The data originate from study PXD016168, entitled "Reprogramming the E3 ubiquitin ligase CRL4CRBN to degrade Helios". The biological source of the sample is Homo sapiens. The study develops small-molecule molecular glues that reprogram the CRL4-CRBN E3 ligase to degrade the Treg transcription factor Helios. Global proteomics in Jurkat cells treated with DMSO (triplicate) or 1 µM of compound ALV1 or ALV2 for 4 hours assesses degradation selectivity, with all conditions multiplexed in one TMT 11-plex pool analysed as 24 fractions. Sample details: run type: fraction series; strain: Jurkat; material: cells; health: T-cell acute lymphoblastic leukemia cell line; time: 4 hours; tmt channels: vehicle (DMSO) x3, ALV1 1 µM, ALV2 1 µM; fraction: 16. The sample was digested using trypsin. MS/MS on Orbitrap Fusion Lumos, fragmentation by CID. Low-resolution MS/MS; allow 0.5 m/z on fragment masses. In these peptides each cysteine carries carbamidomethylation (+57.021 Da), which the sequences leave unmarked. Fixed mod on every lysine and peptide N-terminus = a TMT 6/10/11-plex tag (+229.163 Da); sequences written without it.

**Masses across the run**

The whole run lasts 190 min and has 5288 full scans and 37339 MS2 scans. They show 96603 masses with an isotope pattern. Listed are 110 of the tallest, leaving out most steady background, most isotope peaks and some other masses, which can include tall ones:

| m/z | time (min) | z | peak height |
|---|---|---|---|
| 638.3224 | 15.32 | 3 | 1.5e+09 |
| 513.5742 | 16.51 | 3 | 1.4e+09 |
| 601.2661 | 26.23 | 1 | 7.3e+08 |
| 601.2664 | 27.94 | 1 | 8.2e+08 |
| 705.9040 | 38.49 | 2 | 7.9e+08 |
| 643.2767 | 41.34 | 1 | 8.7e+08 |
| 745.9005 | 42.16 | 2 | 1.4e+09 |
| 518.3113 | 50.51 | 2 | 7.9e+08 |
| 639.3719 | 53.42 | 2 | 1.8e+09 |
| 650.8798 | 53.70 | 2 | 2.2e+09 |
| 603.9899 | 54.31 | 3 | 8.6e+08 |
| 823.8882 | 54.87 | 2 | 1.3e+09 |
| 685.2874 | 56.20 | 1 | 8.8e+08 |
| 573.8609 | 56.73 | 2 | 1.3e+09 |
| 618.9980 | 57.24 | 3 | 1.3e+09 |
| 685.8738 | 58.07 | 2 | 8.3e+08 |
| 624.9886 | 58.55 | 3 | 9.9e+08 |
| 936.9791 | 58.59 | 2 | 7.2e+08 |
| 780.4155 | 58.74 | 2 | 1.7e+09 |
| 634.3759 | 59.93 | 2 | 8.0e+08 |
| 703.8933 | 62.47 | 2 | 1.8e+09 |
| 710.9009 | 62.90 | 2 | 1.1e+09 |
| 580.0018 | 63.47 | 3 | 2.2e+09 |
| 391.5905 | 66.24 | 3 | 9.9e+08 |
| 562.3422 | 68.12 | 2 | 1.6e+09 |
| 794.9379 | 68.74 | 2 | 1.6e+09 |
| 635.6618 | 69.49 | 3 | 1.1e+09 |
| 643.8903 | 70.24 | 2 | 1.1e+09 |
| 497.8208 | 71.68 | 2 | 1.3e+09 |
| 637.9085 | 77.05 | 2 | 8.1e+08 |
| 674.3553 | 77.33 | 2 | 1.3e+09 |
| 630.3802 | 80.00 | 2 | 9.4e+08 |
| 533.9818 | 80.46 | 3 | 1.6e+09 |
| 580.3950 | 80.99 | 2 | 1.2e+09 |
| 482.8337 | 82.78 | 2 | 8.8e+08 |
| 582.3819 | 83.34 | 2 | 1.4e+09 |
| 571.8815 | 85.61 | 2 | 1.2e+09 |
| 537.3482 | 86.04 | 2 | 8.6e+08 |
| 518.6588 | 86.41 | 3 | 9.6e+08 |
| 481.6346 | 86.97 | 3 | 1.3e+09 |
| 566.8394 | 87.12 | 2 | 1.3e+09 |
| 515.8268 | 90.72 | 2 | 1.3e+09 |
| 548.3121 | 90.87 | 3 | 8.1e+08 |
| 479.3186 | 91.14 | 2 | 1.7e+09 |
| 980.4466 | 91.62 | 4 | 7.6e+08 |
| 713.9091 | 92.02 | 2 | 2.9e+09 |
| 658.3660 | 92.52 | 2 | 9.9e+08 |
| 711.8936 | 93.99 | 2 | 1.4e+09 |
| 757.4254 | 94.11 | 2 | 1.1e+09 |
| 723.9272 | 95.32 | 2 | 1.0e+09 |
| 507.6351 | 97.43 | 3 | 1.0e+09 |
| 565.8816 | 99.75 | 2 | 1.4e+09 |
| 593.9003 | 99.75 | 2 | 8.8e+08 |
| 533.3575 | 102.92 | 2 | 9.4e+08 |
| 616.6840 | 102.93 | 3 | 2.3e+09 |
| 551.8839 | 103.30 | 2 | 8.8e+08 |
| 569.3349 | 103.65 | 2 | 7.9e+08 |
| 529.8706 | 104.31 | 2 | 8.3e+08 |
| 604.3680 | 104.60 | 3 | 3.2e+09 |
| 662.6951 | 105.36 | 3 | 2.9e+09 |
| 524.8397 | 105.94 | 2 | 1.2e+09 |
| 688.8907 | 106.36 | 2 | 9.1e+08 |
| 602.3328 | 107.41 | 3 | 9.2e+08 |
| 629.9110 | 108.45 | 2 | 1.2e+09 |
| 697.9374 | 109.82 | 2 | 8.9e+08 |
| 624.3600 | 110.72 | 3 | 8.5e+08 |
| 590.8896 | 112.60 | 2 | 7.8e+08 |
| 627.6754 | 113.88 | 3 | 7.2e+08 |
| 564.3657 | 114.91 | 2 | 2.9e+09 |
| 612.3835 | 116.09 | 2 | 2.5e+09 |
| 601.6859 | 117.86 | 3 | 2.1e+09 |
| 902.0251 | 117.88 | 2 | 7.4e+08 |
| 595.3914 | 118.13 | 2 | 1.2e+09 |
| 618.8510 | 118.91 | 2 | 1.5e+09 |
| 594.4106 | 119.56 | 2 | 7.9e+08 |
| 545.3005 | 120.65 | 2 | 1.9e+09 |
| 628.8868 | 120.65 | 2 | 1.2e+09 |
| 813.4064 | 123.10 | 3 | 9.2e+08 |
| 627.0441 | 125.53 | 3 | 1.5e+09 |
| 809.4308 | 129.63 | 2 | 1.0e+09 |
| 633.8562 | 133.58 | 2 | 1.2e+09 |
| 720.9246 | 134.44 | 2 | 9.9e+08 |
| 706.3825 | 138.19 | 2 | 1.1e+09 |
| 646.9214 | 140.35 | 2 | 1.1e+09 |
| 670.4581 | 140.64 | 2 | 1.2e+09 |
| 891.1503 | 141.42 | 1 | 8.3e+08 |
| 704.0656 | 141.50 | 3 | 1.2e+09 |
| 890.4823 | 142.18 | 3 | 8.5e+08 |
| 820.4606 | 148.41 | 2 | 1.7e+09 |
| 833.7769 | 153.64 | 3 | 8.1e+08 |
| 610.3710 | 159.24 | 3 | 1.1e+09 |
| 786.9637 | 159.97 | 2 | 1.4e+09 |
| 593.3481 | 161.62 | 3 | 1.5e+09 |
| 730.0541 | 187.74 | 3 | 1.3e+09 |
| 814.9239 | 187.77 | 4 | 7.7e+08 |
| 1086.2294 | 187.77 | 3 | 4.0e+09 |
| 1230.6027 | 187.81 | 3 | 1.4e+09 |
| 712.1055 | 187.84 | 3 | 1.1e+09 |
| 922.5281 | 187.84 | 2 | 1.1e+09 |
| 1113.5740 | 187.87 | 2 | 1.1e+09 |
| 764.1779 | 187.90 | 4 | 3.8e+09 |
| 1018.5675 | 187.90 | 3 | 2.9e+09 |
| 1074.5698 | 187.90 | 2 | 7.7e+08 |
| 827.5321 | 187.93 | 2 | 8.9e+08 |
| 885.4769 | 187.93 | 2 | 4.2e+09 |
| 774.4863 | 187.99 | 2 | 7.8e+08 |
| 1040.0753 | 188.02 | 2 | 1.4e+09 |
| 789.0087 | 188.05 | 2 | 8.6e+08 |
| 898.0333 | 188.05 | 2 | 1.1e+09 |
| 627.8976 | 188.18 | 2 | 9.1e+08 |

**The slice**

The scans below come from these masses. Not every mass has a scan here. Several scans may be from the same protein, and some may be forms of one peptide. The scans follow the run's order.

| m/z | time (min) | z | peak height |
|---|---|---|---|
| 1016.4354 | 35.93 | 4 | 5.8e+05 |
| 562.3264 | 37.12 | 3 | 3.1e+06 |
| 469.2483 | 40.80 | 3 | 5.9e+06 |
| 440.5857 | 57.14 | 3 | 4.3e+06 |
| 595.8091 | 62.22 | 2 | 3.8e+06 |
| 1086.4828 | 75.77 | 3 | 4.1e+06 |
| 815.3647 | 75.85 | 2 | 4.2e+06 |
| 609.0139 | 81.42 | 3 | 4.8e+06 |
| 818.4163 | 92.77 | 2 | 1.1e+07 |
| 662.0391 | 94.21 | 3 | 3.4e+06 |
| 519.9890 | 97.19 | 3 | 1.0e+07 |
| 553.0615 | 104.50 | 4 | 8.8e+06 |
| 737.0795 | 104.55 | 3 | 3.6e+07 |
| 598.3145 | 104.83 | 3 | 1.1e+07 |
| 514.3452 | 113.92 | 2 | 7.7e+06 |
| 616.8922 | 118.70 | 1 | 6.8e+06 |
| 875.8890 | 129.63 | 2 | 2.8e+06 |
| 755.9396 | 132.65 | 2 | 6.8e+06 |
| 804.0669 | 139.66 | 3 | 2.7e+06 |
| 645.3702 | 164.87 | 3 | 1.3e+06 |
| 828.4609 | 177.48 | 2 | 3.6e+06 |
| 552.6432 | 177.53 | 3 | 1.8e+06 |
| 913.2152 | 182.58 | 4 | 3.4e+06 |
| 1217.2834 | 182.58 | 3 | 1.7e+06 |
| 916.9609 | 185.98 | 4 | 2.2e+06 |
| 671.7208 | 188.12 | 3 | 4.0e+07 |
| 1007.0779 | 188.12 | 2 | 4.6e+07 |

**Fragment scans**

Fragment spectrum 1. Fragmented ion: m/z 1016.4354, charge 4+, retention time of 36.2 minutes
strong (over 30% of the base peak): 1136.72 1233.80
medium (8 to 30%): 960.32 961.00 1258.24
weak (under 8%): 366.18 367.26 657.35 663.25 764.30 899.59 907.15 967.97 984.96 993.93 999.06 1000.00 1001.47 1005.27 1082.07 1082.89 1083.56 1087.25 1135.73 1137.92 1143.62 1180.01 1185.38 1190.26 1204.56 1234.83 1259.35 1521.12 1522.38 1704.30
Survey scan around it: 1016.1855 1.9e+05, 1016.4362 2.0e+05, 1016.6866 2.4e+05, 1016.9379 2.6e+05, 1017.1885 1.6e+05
Explained peaks: none
Suggested sequence: unknown

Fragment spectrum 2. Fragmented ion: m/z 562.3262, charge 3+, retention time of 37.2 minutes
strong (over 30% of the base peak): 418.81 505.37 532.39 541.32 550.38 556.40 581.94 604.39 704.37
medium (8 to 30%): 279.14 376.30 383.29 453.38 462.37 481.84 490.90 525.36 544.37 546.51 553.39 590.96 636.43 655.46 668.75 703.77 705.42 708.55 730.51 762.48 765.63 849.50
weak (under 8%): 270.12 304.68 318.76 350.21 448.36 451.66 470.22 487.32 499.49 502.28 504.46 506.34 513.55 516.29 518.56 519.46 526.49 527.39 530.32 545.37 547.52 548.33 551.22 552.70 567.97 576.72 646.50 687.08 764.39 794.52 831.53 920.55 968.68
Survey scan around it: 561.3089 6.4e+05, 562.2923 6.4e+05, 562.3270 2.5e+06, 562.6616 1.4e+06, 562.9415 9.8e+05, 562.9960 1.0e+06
Explained peaks:
  376.30 y1
  505.37 y2
  604.39 y3
  705.42 y4
  762.48 y5
  849.50 y6
  920.55 y7
  525.36 y8++
  499.49 b3
  636.43 b4
  318.76 b4++
  383.29 b5++
  418.81 b6++
  462.37 b7++
  490.90 b8++
  541.32 b9++
  590.96 b10++
  655.46 b11++
  487.32 y2-H2O
  831.53 y6-H2O
  481.84 b8-H2O++
  532.39 b9-H2O++
  581.94 b10-H2O++
  453.38 b7-H2O++ or y11+++
  556.40 parent-H2O+++
  506.34 y2 13C
Suggested sequence: VLGHEASGTVEK
How sure: 99%
From: Sorbitol dehydrogenase (SORD, Q00796)

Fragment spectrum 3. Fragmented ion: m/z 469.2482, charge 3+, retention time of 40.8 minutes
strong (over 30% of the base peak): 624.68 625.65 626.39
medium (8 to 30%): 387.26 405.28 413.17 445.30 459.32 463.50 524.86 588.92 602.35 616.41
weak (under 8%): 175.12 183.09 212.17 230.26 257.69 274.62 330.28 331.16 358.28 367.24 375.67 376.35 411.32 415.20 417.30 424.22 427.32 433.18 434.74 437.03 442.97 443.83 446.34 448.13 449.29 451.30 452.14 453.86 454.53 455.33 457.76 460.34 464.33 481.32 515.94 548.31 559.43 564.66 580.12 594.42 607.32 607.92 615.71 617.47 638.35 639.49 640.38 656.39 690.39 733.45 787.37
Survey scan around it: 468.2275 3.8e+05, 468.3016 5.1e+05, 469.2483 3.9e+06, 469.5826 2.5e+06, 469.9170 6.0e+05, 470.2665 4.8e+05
Explained peaks: none
Suggested sequence: no peptide assigned

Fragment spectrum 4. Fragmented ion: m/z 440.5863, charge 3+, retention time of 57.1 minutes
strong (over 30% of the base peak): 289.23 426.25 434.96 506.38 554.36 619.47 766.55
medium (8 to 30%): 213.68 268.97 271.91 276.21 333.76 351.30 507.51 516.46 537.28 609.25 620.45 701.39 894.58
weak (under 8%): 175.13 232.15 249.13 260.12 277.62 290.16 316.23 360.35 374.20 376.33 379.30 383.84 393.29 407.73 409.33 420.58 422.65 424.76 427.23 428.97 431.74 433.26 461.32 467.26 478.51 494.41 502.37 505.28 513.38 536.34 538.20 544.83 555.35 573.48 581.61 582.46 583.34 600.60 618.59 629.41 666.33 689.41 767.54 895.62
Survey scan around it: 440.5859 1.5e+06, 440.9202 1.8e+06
Explained peaks:
  175.13 y1
  232.15 y2
  289.23 y3
  426.25 y4
  213.68 y4++
  554.36 y5
  701.39 y6
  351.30 y6++
  407.73 y7++
  393.29 b1
  506.38 b2
  619.47 b3
  766.55 b4
  383.84 b4++
  894.58 b5
  516.46 b6++
  544.83 b7++
  573.48 b8++
  537.28 y5-NH3
  434.96 parent-H2O+++
  427.23 y4 13C
  507.51 b2 13C
  538.20 y5-NH3 13C
  555.35 y5 13C
  620.45 b3 13C
  767.54 b4 13C
  895.62 b5 13C
Suggested sequence: YILFQHGGR
How sure: 99%
From: F-box only protein 6 (FBXO6, Q9NRD1)

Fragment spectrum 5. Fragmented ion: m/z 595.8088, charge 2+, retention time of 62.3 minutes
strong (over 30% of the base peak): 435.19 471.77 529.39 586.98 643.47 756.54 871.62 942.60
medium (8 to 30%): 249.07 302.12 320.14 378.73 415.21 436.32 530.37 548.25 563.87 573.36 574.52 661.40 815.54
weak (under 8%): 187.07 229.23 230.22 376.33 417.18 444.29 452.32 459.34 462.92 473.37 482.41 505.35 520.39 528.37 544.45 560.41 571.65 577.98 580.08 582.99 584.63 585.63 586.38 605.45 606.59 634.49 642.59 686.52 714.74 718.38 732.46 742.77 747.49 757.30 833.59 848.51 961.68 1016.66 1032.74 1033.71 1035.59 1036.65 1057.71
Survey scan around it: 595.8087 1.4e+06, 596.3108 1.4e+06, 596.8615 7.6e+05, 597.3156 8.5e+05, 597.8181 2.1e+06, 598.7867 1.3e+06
Explained peaks:
  249.07 y2
  320.14 y3
  435.19 y4
  548.25 y5
  661.40 y6
  732.46 y7
  833.59 y8
  459.34 b2
  530.37 b3
  643.47 b4
  756.54 b5
  871.62 b6
  942.60 b7
  1057.71 b8
  302.12 y3-H2O
  417.18 y4-H2O
  586.98 parent-H2O++
Suggested sequence: QTALLDADD
How sure: 99%
From: Recombining binding protein suppressor of hairless (RBPJ, Q06330)

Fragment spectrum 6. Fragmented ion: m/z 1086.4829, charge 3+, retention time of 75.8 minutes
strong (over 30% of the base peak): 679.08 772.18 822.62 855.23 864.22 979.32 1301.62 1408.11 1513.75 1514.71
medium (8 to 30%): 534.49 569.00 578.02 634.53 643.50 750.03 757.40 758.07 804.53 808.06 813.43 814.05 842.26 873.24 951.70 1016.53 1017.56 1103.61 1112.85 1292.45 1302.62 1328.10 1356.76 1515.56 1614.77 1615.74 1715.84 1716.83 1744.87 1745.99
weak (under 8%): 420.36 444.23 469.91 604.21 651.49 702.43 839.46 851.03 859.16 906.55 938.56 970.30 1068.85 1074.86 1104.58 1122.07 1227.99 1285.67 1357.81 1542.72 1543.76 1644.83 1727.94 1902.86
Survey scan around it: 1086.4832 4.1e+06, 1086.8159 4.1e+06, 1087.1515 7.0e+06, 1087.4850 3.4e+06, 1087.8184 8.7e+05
Explained peaks:
  444.23 y4
  604.21 y5
  804.53 y7
  1016.53 y9
  1103.61 y10
  1301.62 y12
  651.49 y12++
  757.40 y14++
  1614.77 y15
  808.06 y15++
  1715.84 y16
  951.70 y17++
  702.43 b5
  839.46 b6
  420.36 b6++
  938.56 b7
  469.91 b7++
  534.49 b8++
  578.02 b9++
  1285.67 b10
  643.50 b10++
  1356.76 b11
  679.08 b11++
  772.18 b12++
  822.62 b13++
  1744.87 b14
  873.24 b14++
  979.32 b16++
  1227.99 b21++
  1292.45 b22++
  569.00 b9-H2O++
  634.53 b10-H2O++
  1727.94 b14-NH3
  864.22 b14-H2O++
  1112.85 b19-H2O++
  1513.75 y14 or b26++
  1017.56 y9 13C
  1104.58 y10 13C
  1302.62 y12 13C
  1615.74 y15 13C
  1716.83 y16 13C
  1745.99 b14 13C
Suggested sequence: ENATGHVESMAWTTPDPTSPDEACPDGR
How sure: 99%
From: BLOC-3 complex member HPS4 (HPS4, Q9NQG7)

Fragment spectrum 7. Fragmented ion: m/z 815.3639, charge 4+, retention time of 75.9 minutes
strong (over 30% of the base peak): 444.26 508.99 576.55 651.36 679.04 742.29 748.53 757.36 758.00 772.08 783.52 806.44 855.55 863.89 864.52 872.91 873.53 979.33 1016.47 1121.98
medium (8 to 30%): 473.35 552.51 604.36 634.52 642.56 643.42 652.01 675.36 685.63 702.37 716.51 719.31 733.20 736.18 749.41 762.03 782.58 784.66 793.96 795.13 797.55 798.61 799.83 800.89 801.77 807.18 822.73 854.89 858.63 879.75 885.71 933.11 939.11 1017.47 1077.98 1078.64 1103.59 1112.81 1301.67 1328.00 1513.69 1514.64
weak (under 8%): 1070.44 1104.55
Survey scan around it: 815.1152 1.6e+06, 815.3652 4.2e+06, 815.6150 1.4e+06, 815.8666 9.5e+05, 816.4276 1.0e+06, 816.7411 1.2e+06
Explained peaks:
  444.26 y4
  604.36 y5
  675.36 y6
  1016.47 y9
  508.99 y9++
  1103.59 y10
  552.51 y10++
  1301.67 y12
  651.36 y12++
  757.36 y14++
  858.63 y16++
  473.35 b2
  702.37 b5
  679.04 b11++
  772.08 b12++
  822.73 b13++
  872.91 b14++
  979.33 b16++
  1077.98 b18++
  1121.98 b19++
  1328.00 b23++
  1513.69 y14 or b26++
  1017.47 y9 13C
  1104.55 y10 13C
Suggested sequence: ENATGHVESMAWTTPDPTSPDEACPDGR picked at isotope +1
How sure: 90%
From: BLOC-3 complex member HPS4 (HPS4, Q9NQG7)

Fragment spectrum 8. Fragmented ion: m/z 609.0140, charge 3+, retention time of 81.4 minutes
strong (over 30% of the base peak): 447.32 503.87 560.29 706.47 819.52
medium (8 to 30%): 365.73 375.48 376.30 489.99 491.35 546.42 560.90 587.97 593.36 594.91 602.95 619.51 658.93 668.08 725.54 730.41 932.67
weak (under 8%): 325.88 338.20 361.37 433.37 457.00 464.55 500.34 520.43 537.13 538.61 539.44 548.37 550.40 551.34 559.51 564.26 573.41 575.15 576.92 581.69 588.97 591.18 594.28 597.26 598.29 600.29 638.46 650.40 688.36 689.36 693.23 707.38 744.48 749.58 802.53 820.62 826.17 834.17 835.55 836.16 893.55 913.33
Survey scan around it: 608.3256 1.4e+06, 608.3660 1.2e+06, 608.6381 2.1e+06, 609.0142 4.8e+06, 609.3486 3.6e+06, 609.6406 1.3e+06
Explained peaks:
  376.30 y1
  491.35 y2
  619.51 y3
  706.47 y4
  819.52 y5
  932.67 y6
  548.37 y7++
  593.36 b3
  730.41 b4
  365.73 b4++
  893.55 b5
  447.32 b5++
  503.87 b6++
  560.29 b7++
  668.08 b9++
  725.54 b10++
  594.91 b8-H2O++
  658.93 b9-H2O++
  594.28 b3 13C
  707.38 y4 13C
  820.62 y5 13C
Suggested sequence: TVYHYLISQDK
How sure: 99%
From: Tyrosine-protein kinase ZAP-70 (ZAP70, P43403)

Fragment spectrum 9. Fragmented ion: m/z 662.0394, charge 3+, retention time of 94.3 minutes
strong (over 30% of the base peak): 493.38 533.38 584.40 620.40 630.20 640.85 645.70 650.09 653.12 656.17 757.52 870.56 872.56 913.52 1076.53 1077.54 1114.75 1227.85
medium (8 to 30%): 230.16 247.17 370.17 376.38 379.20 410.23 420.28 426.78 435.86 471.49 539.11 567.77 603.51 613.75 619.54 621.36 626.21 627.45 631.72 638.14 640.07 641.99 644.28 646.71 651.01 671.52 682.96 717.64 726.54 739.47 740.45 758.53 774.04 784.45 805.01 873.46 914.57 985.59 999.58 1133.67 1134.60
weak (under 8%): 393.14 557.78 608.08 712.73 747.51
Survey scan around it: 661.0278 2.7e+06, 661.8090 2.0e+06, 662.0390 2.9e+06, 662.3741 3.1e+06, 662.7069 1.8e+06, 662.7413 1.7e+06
Explained peaks:
  420.28 y4
  533.38 y5
  620.40 y6
  870.56 y8
  435.86 y8++
  999.58 y9
  471.49 b2
  584.40 b3
  671.52 b4
  872.56 b6
  985.59 b7
  493.38 b7++
  1114.75 b8
  557.78 b8++
  1227.85 b9
  682.96 b10++
  726.54 b11++
  739.47 y7-H2O
  426.78 y8-H2O++
  805.01 y15-H2O++
  717.64 b11-H2O++
  774.04 b12-H2O++
  757.52 y7 or y14++
  656.17 parent-H2O+++
  621.36 y6 13C
  873.46 b6 13C
Suggested sequence: QLISSNLELHSLSTGR
How sure: 99%
From: Proteasome subunit beta type-7 (PSMB7, Q99436)

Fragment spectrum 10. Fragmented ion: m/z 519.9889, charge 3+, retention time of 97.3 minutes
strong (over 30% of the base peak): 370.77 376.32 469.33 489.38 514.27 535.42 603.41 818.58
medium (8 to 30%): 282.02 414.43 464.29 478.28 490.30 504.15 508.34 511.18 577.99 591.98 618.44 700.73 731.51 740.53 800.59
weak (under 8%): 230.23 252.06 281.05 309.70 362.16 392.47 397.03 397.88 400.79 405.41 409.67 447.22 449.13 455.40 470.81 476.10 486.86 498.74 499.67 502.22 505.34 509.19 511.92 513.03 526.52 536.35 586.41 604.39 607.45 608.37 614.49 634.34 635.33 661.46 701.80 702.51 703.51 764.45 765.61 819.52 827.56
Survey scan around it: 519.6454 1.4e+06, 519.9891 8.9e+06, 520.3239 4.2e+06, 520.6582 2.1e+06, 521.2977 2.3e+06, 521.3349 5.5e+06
Explained peaks:
  376.32 y1
  489.38 y2
  603.41 y3
  740.53 y4
  370.77 y4++
  827.56 y5
  414.43 y5++
  470.81 y6++
  608.37 y8++
  618.44 b3
  731.51 b4
  818.58 b5
  478.28 b6++
  591.98 b8++
  586.41 y3-NH3
  800.59 b5-H2O
  469.33 b6-H2O++
  514.27 parent-H2O+++
  604.39 y3 13C
  819.52 b5 13C
Suggested sequence: IFQLSHNIK
How sure: 99%
From: Ubiquitin carboxyl-terminal hydrolase 37 (USP37, Q86T82)

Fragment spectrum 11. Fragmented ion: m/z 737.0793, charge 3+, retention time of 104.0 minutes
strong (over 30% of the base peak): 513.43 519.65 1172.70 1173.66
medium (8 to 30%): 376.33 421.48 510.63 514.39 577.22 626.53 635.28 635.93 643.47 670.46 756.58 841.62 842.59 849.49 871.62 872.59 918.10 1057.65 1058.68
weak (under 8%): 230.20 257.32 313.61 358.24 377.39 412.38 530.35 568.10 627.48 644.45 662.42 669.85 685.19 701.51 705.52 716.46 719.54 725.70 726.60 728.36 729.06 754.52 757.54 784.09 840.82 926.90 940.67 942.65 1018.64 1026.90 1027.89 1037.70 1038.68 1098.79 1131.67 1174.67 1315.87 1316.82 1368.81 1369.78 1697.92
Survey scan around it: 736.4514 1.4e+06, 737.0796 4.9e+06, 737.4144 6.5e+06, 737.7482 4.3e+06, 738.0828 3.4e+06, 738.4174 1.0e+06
Relative to scan 5, this peptide measures about 1018.61 Da heavier. The peaks in common include scan 5's b3, b4, b5, b6, b7 and b8.
Explained peaks:
  376.33 y1
  513.43 y2
  257.32 y2++
  626.53 y3
  754.52 y4
  841.62 y5
  421.48 y5++
  940.67 y6
  1037.70 y7
  519.65 y7++
  577.22 y8++
  669.85 y10++
  358.24 b1
  530.35 b3
  643.47 b4
  756.58 b5
  871.62 b6
  942.65 b7
  1057.65 b8
  1172.70 b9
  635.28 b10++
  1368.81 b11
  685.19 b11++
  568.10 y8-H2O++
  377.39 y1 13C
  514.39 y2 13C
  627.48 y3 13C
  644.45 b4 13C
  757.54 b5 13C
  842.59 y5 13C
Suggested sequence: QTALLDADDPVSQLHK
How sure: 99%
From: Recombining binding protein suppressor of hairless (RBPJ, Q06330)

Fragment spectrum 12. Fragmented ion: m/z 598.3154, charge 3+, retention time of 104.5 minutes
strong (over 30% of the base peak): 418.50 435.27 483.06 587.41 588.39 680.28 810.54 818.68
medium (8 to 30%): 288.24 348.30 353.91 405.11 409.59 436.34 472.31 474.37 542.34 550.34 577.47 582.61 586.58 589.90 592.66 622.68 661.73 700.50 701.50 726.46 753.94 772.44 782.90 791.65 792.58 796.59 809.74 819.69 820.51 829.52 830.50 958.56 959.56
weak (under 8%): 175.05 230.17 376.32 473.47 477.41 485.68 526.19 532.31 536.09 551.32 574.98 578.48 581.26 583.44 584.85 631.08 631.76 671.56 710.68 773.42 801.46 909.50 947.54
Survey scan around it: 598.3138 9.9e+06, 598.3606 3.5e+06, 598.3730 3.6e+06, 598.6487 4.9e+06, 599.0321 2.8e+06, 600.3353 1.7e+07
Explained peaks:
  175.05 y1
  288.24 y2
  435.27 y3
  550.34 y4
  353.91 y5++
  418.50 y6++
  483.06 y7++
  661.73 y10++
  472.31 b2
  587.41 b3
  700.50 b4
  829.52 b5
  958.56 b6
  622.68 b8++
  680.28 b9++
  532.31 y4-H2O
  947.54 y7-NH3
  592.66 parent-H2O+++
  436.34 y3 13C
  588.39 b3 13C
Suggested sequence: IEDLEEERDFLR
How sure: 99%
From: Coiled-coil domain-containing protein 106 (CCDC106, Q9BWC9)

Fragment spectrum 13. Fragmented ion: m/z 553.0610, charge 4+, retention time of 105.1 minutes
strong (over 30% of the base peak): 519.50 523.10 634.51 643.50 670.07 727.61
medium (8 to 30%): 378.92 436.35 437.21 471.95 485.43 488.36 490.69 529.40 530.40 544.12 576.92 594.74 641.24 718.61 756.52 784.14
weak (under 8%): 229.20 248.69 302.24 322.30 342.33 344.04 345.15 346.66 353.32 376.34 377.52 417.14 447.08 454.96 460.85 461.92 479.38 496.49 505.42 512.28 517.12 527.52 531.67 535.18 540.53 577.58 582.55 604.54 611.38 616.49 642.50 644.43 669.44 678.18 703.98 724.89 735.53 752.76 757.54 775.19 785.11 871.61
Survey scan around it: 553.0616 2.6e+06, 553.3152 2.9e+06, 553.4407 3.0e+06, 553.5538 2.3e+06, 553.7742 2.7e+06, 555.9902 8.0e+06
The same neutral mass as scan 11, in a different charge state. Recurring here: that scan's b3, b4, b5, b6, y1, y7++, y8++ and y10++.
Explained peaks:
  376.34 y1
  519.50 y7++
  576.92 y8++
  634.51 y9++
  670.07 y10++
  727.61 y11++
  485.43 y11+++
  784.14 y12++
  523.10 y12+++
  530.40 b3
  643.50 b4
  756.52 b5
  871.61 b6
  436.35 b6++
  471.95 b7++
  529.40 b8++
  718.61 y11-H2O++
  378.92 b5++ or y8-H2O+++
  644.43 b4 13C
  757.54 b5 13C
Suggested sequence: QTALLDADDPVSQLHK
How sure: 99%
From: Recombining binding protein suppressor of hairless (RBPJ, Q06330)

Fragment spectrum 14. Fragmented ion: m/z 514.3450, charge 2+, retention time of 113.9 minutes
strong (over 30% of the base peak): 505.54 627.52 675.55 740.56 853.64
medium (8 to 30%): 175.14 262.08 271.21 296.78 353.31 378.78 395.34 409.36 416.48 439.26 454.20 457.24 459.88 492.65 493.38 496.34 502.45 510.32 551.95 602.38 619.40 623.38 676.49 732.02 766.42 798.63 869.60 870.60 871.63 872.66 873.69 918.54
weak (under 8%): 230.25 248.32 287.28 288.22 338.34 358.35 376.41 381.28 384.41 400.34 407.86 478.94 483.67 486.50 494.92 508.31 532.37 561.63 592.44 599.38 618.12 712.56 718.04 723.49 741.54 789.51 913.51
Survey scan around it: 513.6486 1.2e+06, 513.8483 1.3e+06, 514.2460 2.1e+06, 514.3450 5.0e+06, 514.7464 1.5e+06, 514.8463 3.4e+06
Explained peaks:
  175.14 y1
  288.22 y2
  287.28 b1
  400.34 b2
  627.52 b4
  740.56 b5
  853.64 b6
  271.21 y2-NH3
  384.41 y3-NH3
  496.34 b3-H2O
  486.50 a3
  712.56 a5
  505.54 parent-H2O++
Suggested sequence: GLNLLIR
How sure: 55%
Could also be: other - 45%
From: 5-oxoprolinase (OPLAH, O14841), if the peptide is right

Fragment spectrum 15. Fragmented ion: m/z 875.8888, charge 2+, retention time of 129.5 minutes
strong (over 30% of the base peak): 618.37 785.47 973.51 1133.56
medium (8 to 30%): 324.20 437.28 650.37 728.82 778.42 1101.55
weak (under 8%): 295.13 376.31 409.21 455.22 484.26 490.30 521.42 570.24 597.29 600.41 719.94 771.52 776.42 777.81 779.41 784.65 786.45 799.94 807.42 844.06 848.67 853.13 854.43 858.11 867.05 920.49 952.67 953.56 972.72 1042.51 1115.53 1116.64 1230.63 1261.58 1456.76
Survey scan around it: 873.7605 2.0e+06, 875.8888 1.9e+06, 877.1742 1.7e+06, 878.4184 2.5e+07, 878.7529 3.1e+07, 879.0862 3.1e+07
Explained peaks:
  618.37 y5
  778.42 y6
  1101.55 y9
  650.37 b3
  973.51 b6
  1133.56 b7
  1230.63 b8
  1456.76 b10
  1115.53 b7-H2O
  867.05 parent-H2O++
  779.41 y6 13C
  1116.64 b7-H2O 13C
Suggested sequence: MECPPECPPELY
How sure: 99%
From: Tyrosine-protein kinase ZAP-70 (ZAP70, P43403)

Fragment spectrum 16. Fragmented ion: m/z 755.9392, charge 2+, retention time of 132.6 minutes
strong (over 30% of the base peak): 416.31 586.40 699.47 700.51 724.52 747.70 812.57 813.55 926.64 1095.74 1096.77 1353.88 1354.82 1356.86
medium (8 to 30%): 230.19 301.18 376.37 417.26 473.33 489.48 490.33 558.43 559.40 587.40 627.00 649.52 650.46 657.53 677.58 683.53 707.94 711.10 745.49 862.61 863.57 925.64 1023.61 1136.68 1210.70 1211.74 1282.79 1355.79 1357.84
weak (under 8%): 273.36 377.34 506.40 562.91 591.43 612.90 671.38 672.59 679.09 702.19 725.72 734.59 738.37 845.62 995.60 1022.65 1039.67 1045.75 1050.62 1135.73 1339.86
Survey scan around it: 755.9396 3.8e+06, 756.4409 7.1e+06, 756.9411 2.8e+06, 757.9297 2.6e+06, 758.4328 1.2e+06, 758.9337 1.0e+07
Explained peaks:
  376.37 y1
  489.48 y2
  649.52 y3
  812.57 y4
  925.64 y5
  1095.74 y7
  1210.70 y8
  301.18 b1
  416.31 b2
  473.33 b3
  586.40 b4
  699.47 b5
  862.61 b6
  1022.65 b7
  1135.73 b8
  845.62 b6-NH3
  273.36 a1
  558.43 a4
  377.34 y1 13C
  417.26 b2 13C
Suggested sequence: ADGLIYCLK
How sure: 99%
From: Tyrosine-protein kinase ZAP-70 (ZAP70, P43403)

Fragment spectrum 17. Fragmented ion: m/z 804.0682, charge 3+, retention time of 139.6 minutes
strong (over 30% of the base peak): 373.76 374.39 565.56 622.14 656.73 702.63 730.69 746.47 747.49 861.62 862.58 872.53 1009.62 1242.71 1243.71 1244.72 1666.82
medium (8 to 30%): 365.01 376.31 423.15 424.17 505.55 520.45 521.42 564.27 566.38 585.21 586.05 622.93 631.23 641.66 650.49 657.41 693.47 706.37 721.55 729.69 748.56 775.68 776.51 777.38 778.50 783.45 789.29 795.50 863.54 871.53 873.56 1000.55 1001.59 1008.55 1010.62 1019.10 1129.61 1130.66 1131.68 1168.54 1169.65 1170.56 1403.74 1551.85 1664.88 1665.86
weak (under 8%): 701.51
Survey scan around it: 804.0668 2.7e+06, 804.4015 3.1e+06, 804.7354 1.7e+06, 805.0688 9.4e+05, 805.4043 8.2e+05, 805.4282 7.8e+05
Explained peaks:
  376.31 y1
  520.45 y3
  746.47 y5
  373.76 y5++
  861.62 y6
  1008.55 y7
  1168.54 y8
  585.21 y8++
  641.66 y9++
  701.51 b4
  871.53 b6
  1000.55 b7
  1129.61 b8
  565.56 b8++
  1242.71 b9
  622.14 b9++
  775.68 b11++
  1664.88 b12
  872.53 b13-H2O++
  521.42 y3 13C
  747.49 y5 13C
Suggested sequence: EEVNGIEEICFDPEGSK
How sure: 99%
From: Activating transcription factor 7-interacting protein 1 (ATF7IP, Q6VMQ6)

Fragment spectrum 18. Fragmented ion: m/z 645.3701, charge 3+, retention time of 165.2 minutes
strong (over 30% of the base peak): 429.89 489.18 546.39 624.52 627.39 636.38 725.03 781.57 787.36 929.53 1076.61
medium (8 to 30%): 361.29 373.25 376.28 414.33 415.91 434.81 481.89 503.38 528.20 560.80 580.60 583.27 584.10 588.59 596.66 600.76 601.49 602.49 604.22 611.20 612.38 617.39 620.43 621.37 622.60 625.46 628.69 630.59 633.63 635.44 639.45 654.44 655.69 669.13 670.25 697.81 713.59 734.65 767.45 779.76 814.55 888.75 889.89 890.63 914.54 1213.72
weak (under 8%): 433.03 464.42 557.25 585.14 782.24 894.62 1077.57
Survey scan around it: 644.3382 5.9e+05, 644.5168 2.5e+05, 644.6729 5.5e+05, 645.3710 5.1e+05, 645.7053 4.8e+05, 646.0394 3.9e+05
Explained peaks: none
Suggested sequence: unidentified

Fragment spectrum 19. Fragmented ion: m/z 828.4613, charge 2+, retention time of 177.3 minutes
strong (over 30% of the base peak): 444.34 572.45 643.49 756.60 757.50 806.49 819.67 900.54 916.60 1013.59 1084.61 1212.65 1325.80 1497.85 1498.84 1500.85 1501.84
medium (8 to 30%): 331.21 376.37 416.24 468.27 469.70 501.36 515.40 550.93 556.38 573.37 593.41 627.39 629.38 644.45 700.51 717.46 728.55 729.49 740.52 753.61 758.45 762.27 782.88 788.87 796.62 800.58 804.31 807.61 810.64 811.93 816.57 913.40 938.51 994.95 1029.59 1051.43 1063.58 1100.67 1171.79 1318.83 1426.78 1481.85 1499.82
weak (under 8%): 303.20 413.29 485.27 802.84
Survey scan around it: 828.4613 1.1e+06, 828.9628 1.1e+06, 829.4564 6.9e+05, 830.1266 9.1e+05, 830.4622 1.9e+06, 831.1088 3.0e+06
Explained peaks:
  485.27 y3
  556.38 y4
  627.39 y5
  740.52 y6
  900.54 y7
  1013.59 y8
  1084.61 y9
  1212.65 y10
  1325.80 y11
  331.21 b1
  444.34 b2
  572.45 b3
  643.49 b4
  756.60 b5
  916.60 b6
  1029.59 b7
  1100.67 b8
  1171.79 b9
  1318.83 b10
  1481.85 b11
  468.27 y3-NH3
  303.20 a1
  416.24 a2
  728.55 a5
  819.67 parent-H2O++
  573.37 b3 13C
  644.45 b4 13C
Suggested sequence: TIQAICIAAFYR
How sure: 99%
From: SWI/SNF-related matrix-associated actin-dependent regulator of chromatin subfamily A-like protein 1 (SMARCAL1, Q9NZC9)

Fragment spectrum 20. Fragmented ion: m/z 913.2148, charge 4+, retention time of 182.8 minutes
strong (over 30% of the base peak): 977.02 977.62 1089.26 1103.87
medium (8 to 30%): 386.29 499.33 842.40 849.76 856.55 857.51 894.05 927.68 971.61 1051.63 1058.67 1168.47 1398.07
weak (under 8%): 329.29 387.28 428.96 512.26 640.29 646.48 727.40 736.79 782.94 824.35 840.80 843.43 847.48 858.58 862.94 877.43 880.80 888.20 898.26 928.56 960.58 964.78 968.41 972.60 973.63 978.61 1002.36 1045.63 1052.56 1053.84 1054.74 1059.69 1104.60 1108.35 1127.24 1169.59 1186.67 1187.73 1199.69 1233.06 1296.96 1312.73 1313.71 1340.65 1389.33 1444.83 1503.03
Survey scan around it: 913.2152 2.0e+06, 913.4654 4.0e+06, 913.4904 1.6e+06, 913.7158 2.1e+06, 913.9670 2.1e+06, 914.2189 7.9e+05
Explained peaks:
  329.29 y3
  386.29 y4
  499.33 y5
  646.48 y6
  856.55 y8
  428.96 y8++
  971.61 y9
  1058.67 y10
  1186.67 y11
  1444.83 y13
  849.76 y16++
  927.68 b14++
  977.02 b15++
  1103.87 b18++
  1168.47 b19++
  1296.96 b21++
  1398.07 b23++
  1503.03 b25++
  387.28 y4 13C
  857.51 y8 13C
  972.60 y9 13C
  1059.69 y10 13C
  1187.73 y11 13C
Suggested sequence: LLTTSTEQHPNLCEVPGVEEQSDPLFIGGPR
How sure: 99%
From: Glutathione S-transferase C-terminal domain-containing protein (GSTCD, Q8NEC7)

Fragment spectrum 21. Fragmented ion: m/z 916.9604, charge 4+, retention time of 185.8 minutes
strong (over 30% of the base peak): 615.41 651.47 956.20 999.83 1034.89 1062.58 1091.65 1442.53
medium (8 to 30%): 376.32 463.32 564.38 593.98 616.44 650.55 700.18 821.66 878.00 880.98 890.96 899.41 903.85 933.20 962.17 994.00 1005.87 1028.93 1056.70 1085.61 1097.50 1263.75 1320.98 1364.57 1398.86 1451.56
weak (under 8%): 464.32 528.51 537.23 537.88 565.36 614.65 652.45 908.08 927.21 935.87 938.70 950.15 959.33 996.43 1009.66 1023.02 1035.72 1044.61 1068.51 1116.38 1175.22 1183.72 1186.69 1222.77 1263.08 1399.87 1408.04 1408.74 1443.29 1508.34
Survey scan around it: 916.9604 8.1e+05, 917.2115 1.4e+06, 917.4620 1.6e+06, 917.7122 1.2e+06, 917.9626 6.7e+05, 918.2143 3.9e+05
Explained peaks:
  376.32 y1
  463.32 y2
  564.38 y3
  651.47 y4
  938.70 y7
  956.20 y16++
  1183.72 y20++
  1186.69 b8
  650.55 b9++
  878.00 b13++
  1044.61 b16++
  1263.08 b20++
  1320.98 b21++
  1364.57 b22++
  1451.56 b24++
  1398.86 b10 or b23-H2O++
  464.32 y2 13C
  565.36 y3 13C
  652.45 y4 13C
Suggested sequence: CIIDNNNLLVNELDFADHGQDSSSLSTSK
How sure: 99%
From: Terminal uridylyltransferase 4 (TUT4, Q5TAX3)

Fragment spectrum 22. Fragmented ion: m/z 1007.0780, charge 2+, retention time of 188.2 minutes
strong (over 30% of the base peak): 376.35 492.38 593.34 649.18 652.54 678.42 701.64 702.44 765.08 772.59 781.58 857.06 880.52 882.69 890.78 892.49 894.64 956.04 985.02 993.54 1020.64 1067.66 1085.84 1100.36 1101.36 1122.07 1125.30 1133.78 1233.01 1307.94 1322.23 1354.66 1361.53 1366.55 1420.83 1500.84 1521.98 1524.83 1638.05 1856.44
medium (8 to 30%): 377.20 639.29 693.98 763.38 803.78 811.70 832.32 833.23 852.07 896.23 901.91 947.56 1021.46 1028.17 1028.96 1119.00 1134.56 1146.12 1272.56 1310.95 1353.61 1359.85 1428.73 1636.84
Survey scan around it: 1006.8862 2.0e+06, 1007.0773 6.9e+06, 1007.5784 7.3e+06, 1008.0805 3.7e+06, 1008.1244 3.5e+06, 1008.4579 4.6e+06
Explained peaks:
  376.35 y1
  652.54 y3
  781.58 y4
  880.52 y5
  993.54 y6
  1122.07 y7
  1307.94 y8
  1420.83 y9
  1521.98 y10
  1636.84 y11
  492.38 b2
  593.34 b3
  892.49 b5
  1020.64 b6
  1133.78 b7
  1524.83 b10
  1638.05 b11
  1021.46 b6 13C
Suggested sequence: FDTLWQLVEYLK
How sure: 99%
From: Tyrosine-protein kinase ZAP-70 (ZAP70, P43403)

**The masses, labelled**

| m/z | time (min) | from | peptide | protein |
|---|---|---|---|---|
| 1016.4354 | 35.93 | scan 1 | unknown | - |
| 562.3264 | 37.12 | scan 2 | VLGHEASGTVEK | SORD |
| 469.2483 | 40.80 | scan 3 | unknown | - |
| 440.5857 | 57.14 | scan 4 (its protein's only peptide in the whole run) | YILFQHGGR | FBXO6 (rests on one peptide) |
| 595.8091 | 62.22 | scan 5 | QTALLDADD | RBPJ |
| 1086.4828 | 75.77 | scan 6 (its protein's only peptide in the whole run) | ENATGHVESMAWTTPDPTSPDEACPDGR | HPS4 (rests on one peptide) |
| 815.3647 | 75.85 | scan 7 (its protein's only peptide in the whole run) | ENATGHVESMAWTTPDPTSPDEACPDGR picked at isotope +1 | HPS4 (rests on one peptide) |
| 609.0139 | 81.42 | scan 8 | TVYHYLISQDK | ZAP70 |
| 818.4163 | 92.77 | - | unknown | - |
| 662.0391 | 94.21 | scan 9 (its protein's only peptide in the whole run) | QLISSNLELHSLSTGR | PSMB7 (rests on one peptide) |
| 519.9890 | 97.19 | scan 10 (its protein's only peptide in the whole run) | IFQLSHNIK | USP37 (rests on one peptide) |
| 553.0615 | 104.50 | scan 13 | QTALLDADDPVSQLHK | RBPJ |
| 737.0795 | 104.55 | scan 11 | QTALLDADDPVSQLHK | RBPJ |
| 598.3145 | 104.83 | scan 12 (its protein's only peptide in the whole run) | IEDLEEERDFLR | CCDC106 (rests on one peptide) |
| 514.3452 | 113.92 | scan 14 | GLNLLIR (uncertain) | OPLAH, if the peptide is right |
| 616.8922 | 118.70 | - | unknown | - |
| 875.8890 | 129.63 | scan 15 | MECPPECPPELY | ZAP70 |
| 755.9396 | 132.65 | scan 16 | ADGLIYCLK | ZAP70 |
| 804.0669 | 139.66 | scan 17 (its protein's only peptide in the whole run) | EEVNGIEEICFDPEGSK | ATF7IP (rests on one peptide) |
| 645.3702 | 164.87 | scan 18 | unknown | - |
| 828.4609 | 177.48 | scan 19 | TIQAICIAAFYR | SMARCAL1 |
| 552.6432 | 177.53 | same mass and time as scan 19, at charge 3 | TIQAICIAAFYR | SMARCAL1 |
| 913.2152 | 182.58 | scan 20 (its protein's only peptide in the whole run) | LLTTSTEQHPNLCEVPGVEEQSDPLFIGGPR | GSTCD (rests on one peptide) |
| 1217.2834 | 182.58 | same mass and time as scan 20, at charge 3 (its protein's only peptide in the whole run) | LLTTSTEQHPNLCEVPGVEEQSDPLFIGGPR | GSTCD (rests on one peptide) |
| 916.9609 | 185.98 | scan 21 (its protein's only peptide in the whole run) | CIIDNNNLLVNELDFADHGQDSSSLSTSK | TUT4 (rests on one peptide) |
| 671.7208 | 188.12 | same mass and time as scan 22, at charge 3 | FDTLWQLVEYLK | ZAP70 |
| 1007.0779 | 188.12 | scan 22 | FDTLWQLVEYLK | ZAP70 |

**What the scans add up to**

- Scans 5, 11 and 13: 2 peptides of Recombining binding protein suppressor of hairless (RBPJ, Q06330). These scans cover residues 270-285 of its 500 residues.
- Scans 8, 15, 16 and 22: 4 peptides of Tyrosine-protein kinase ZAP-70 (ZAP70, P43403). These scans cover residues 207-217, 229-240, 243-251 and 558-569 of its 619 residues.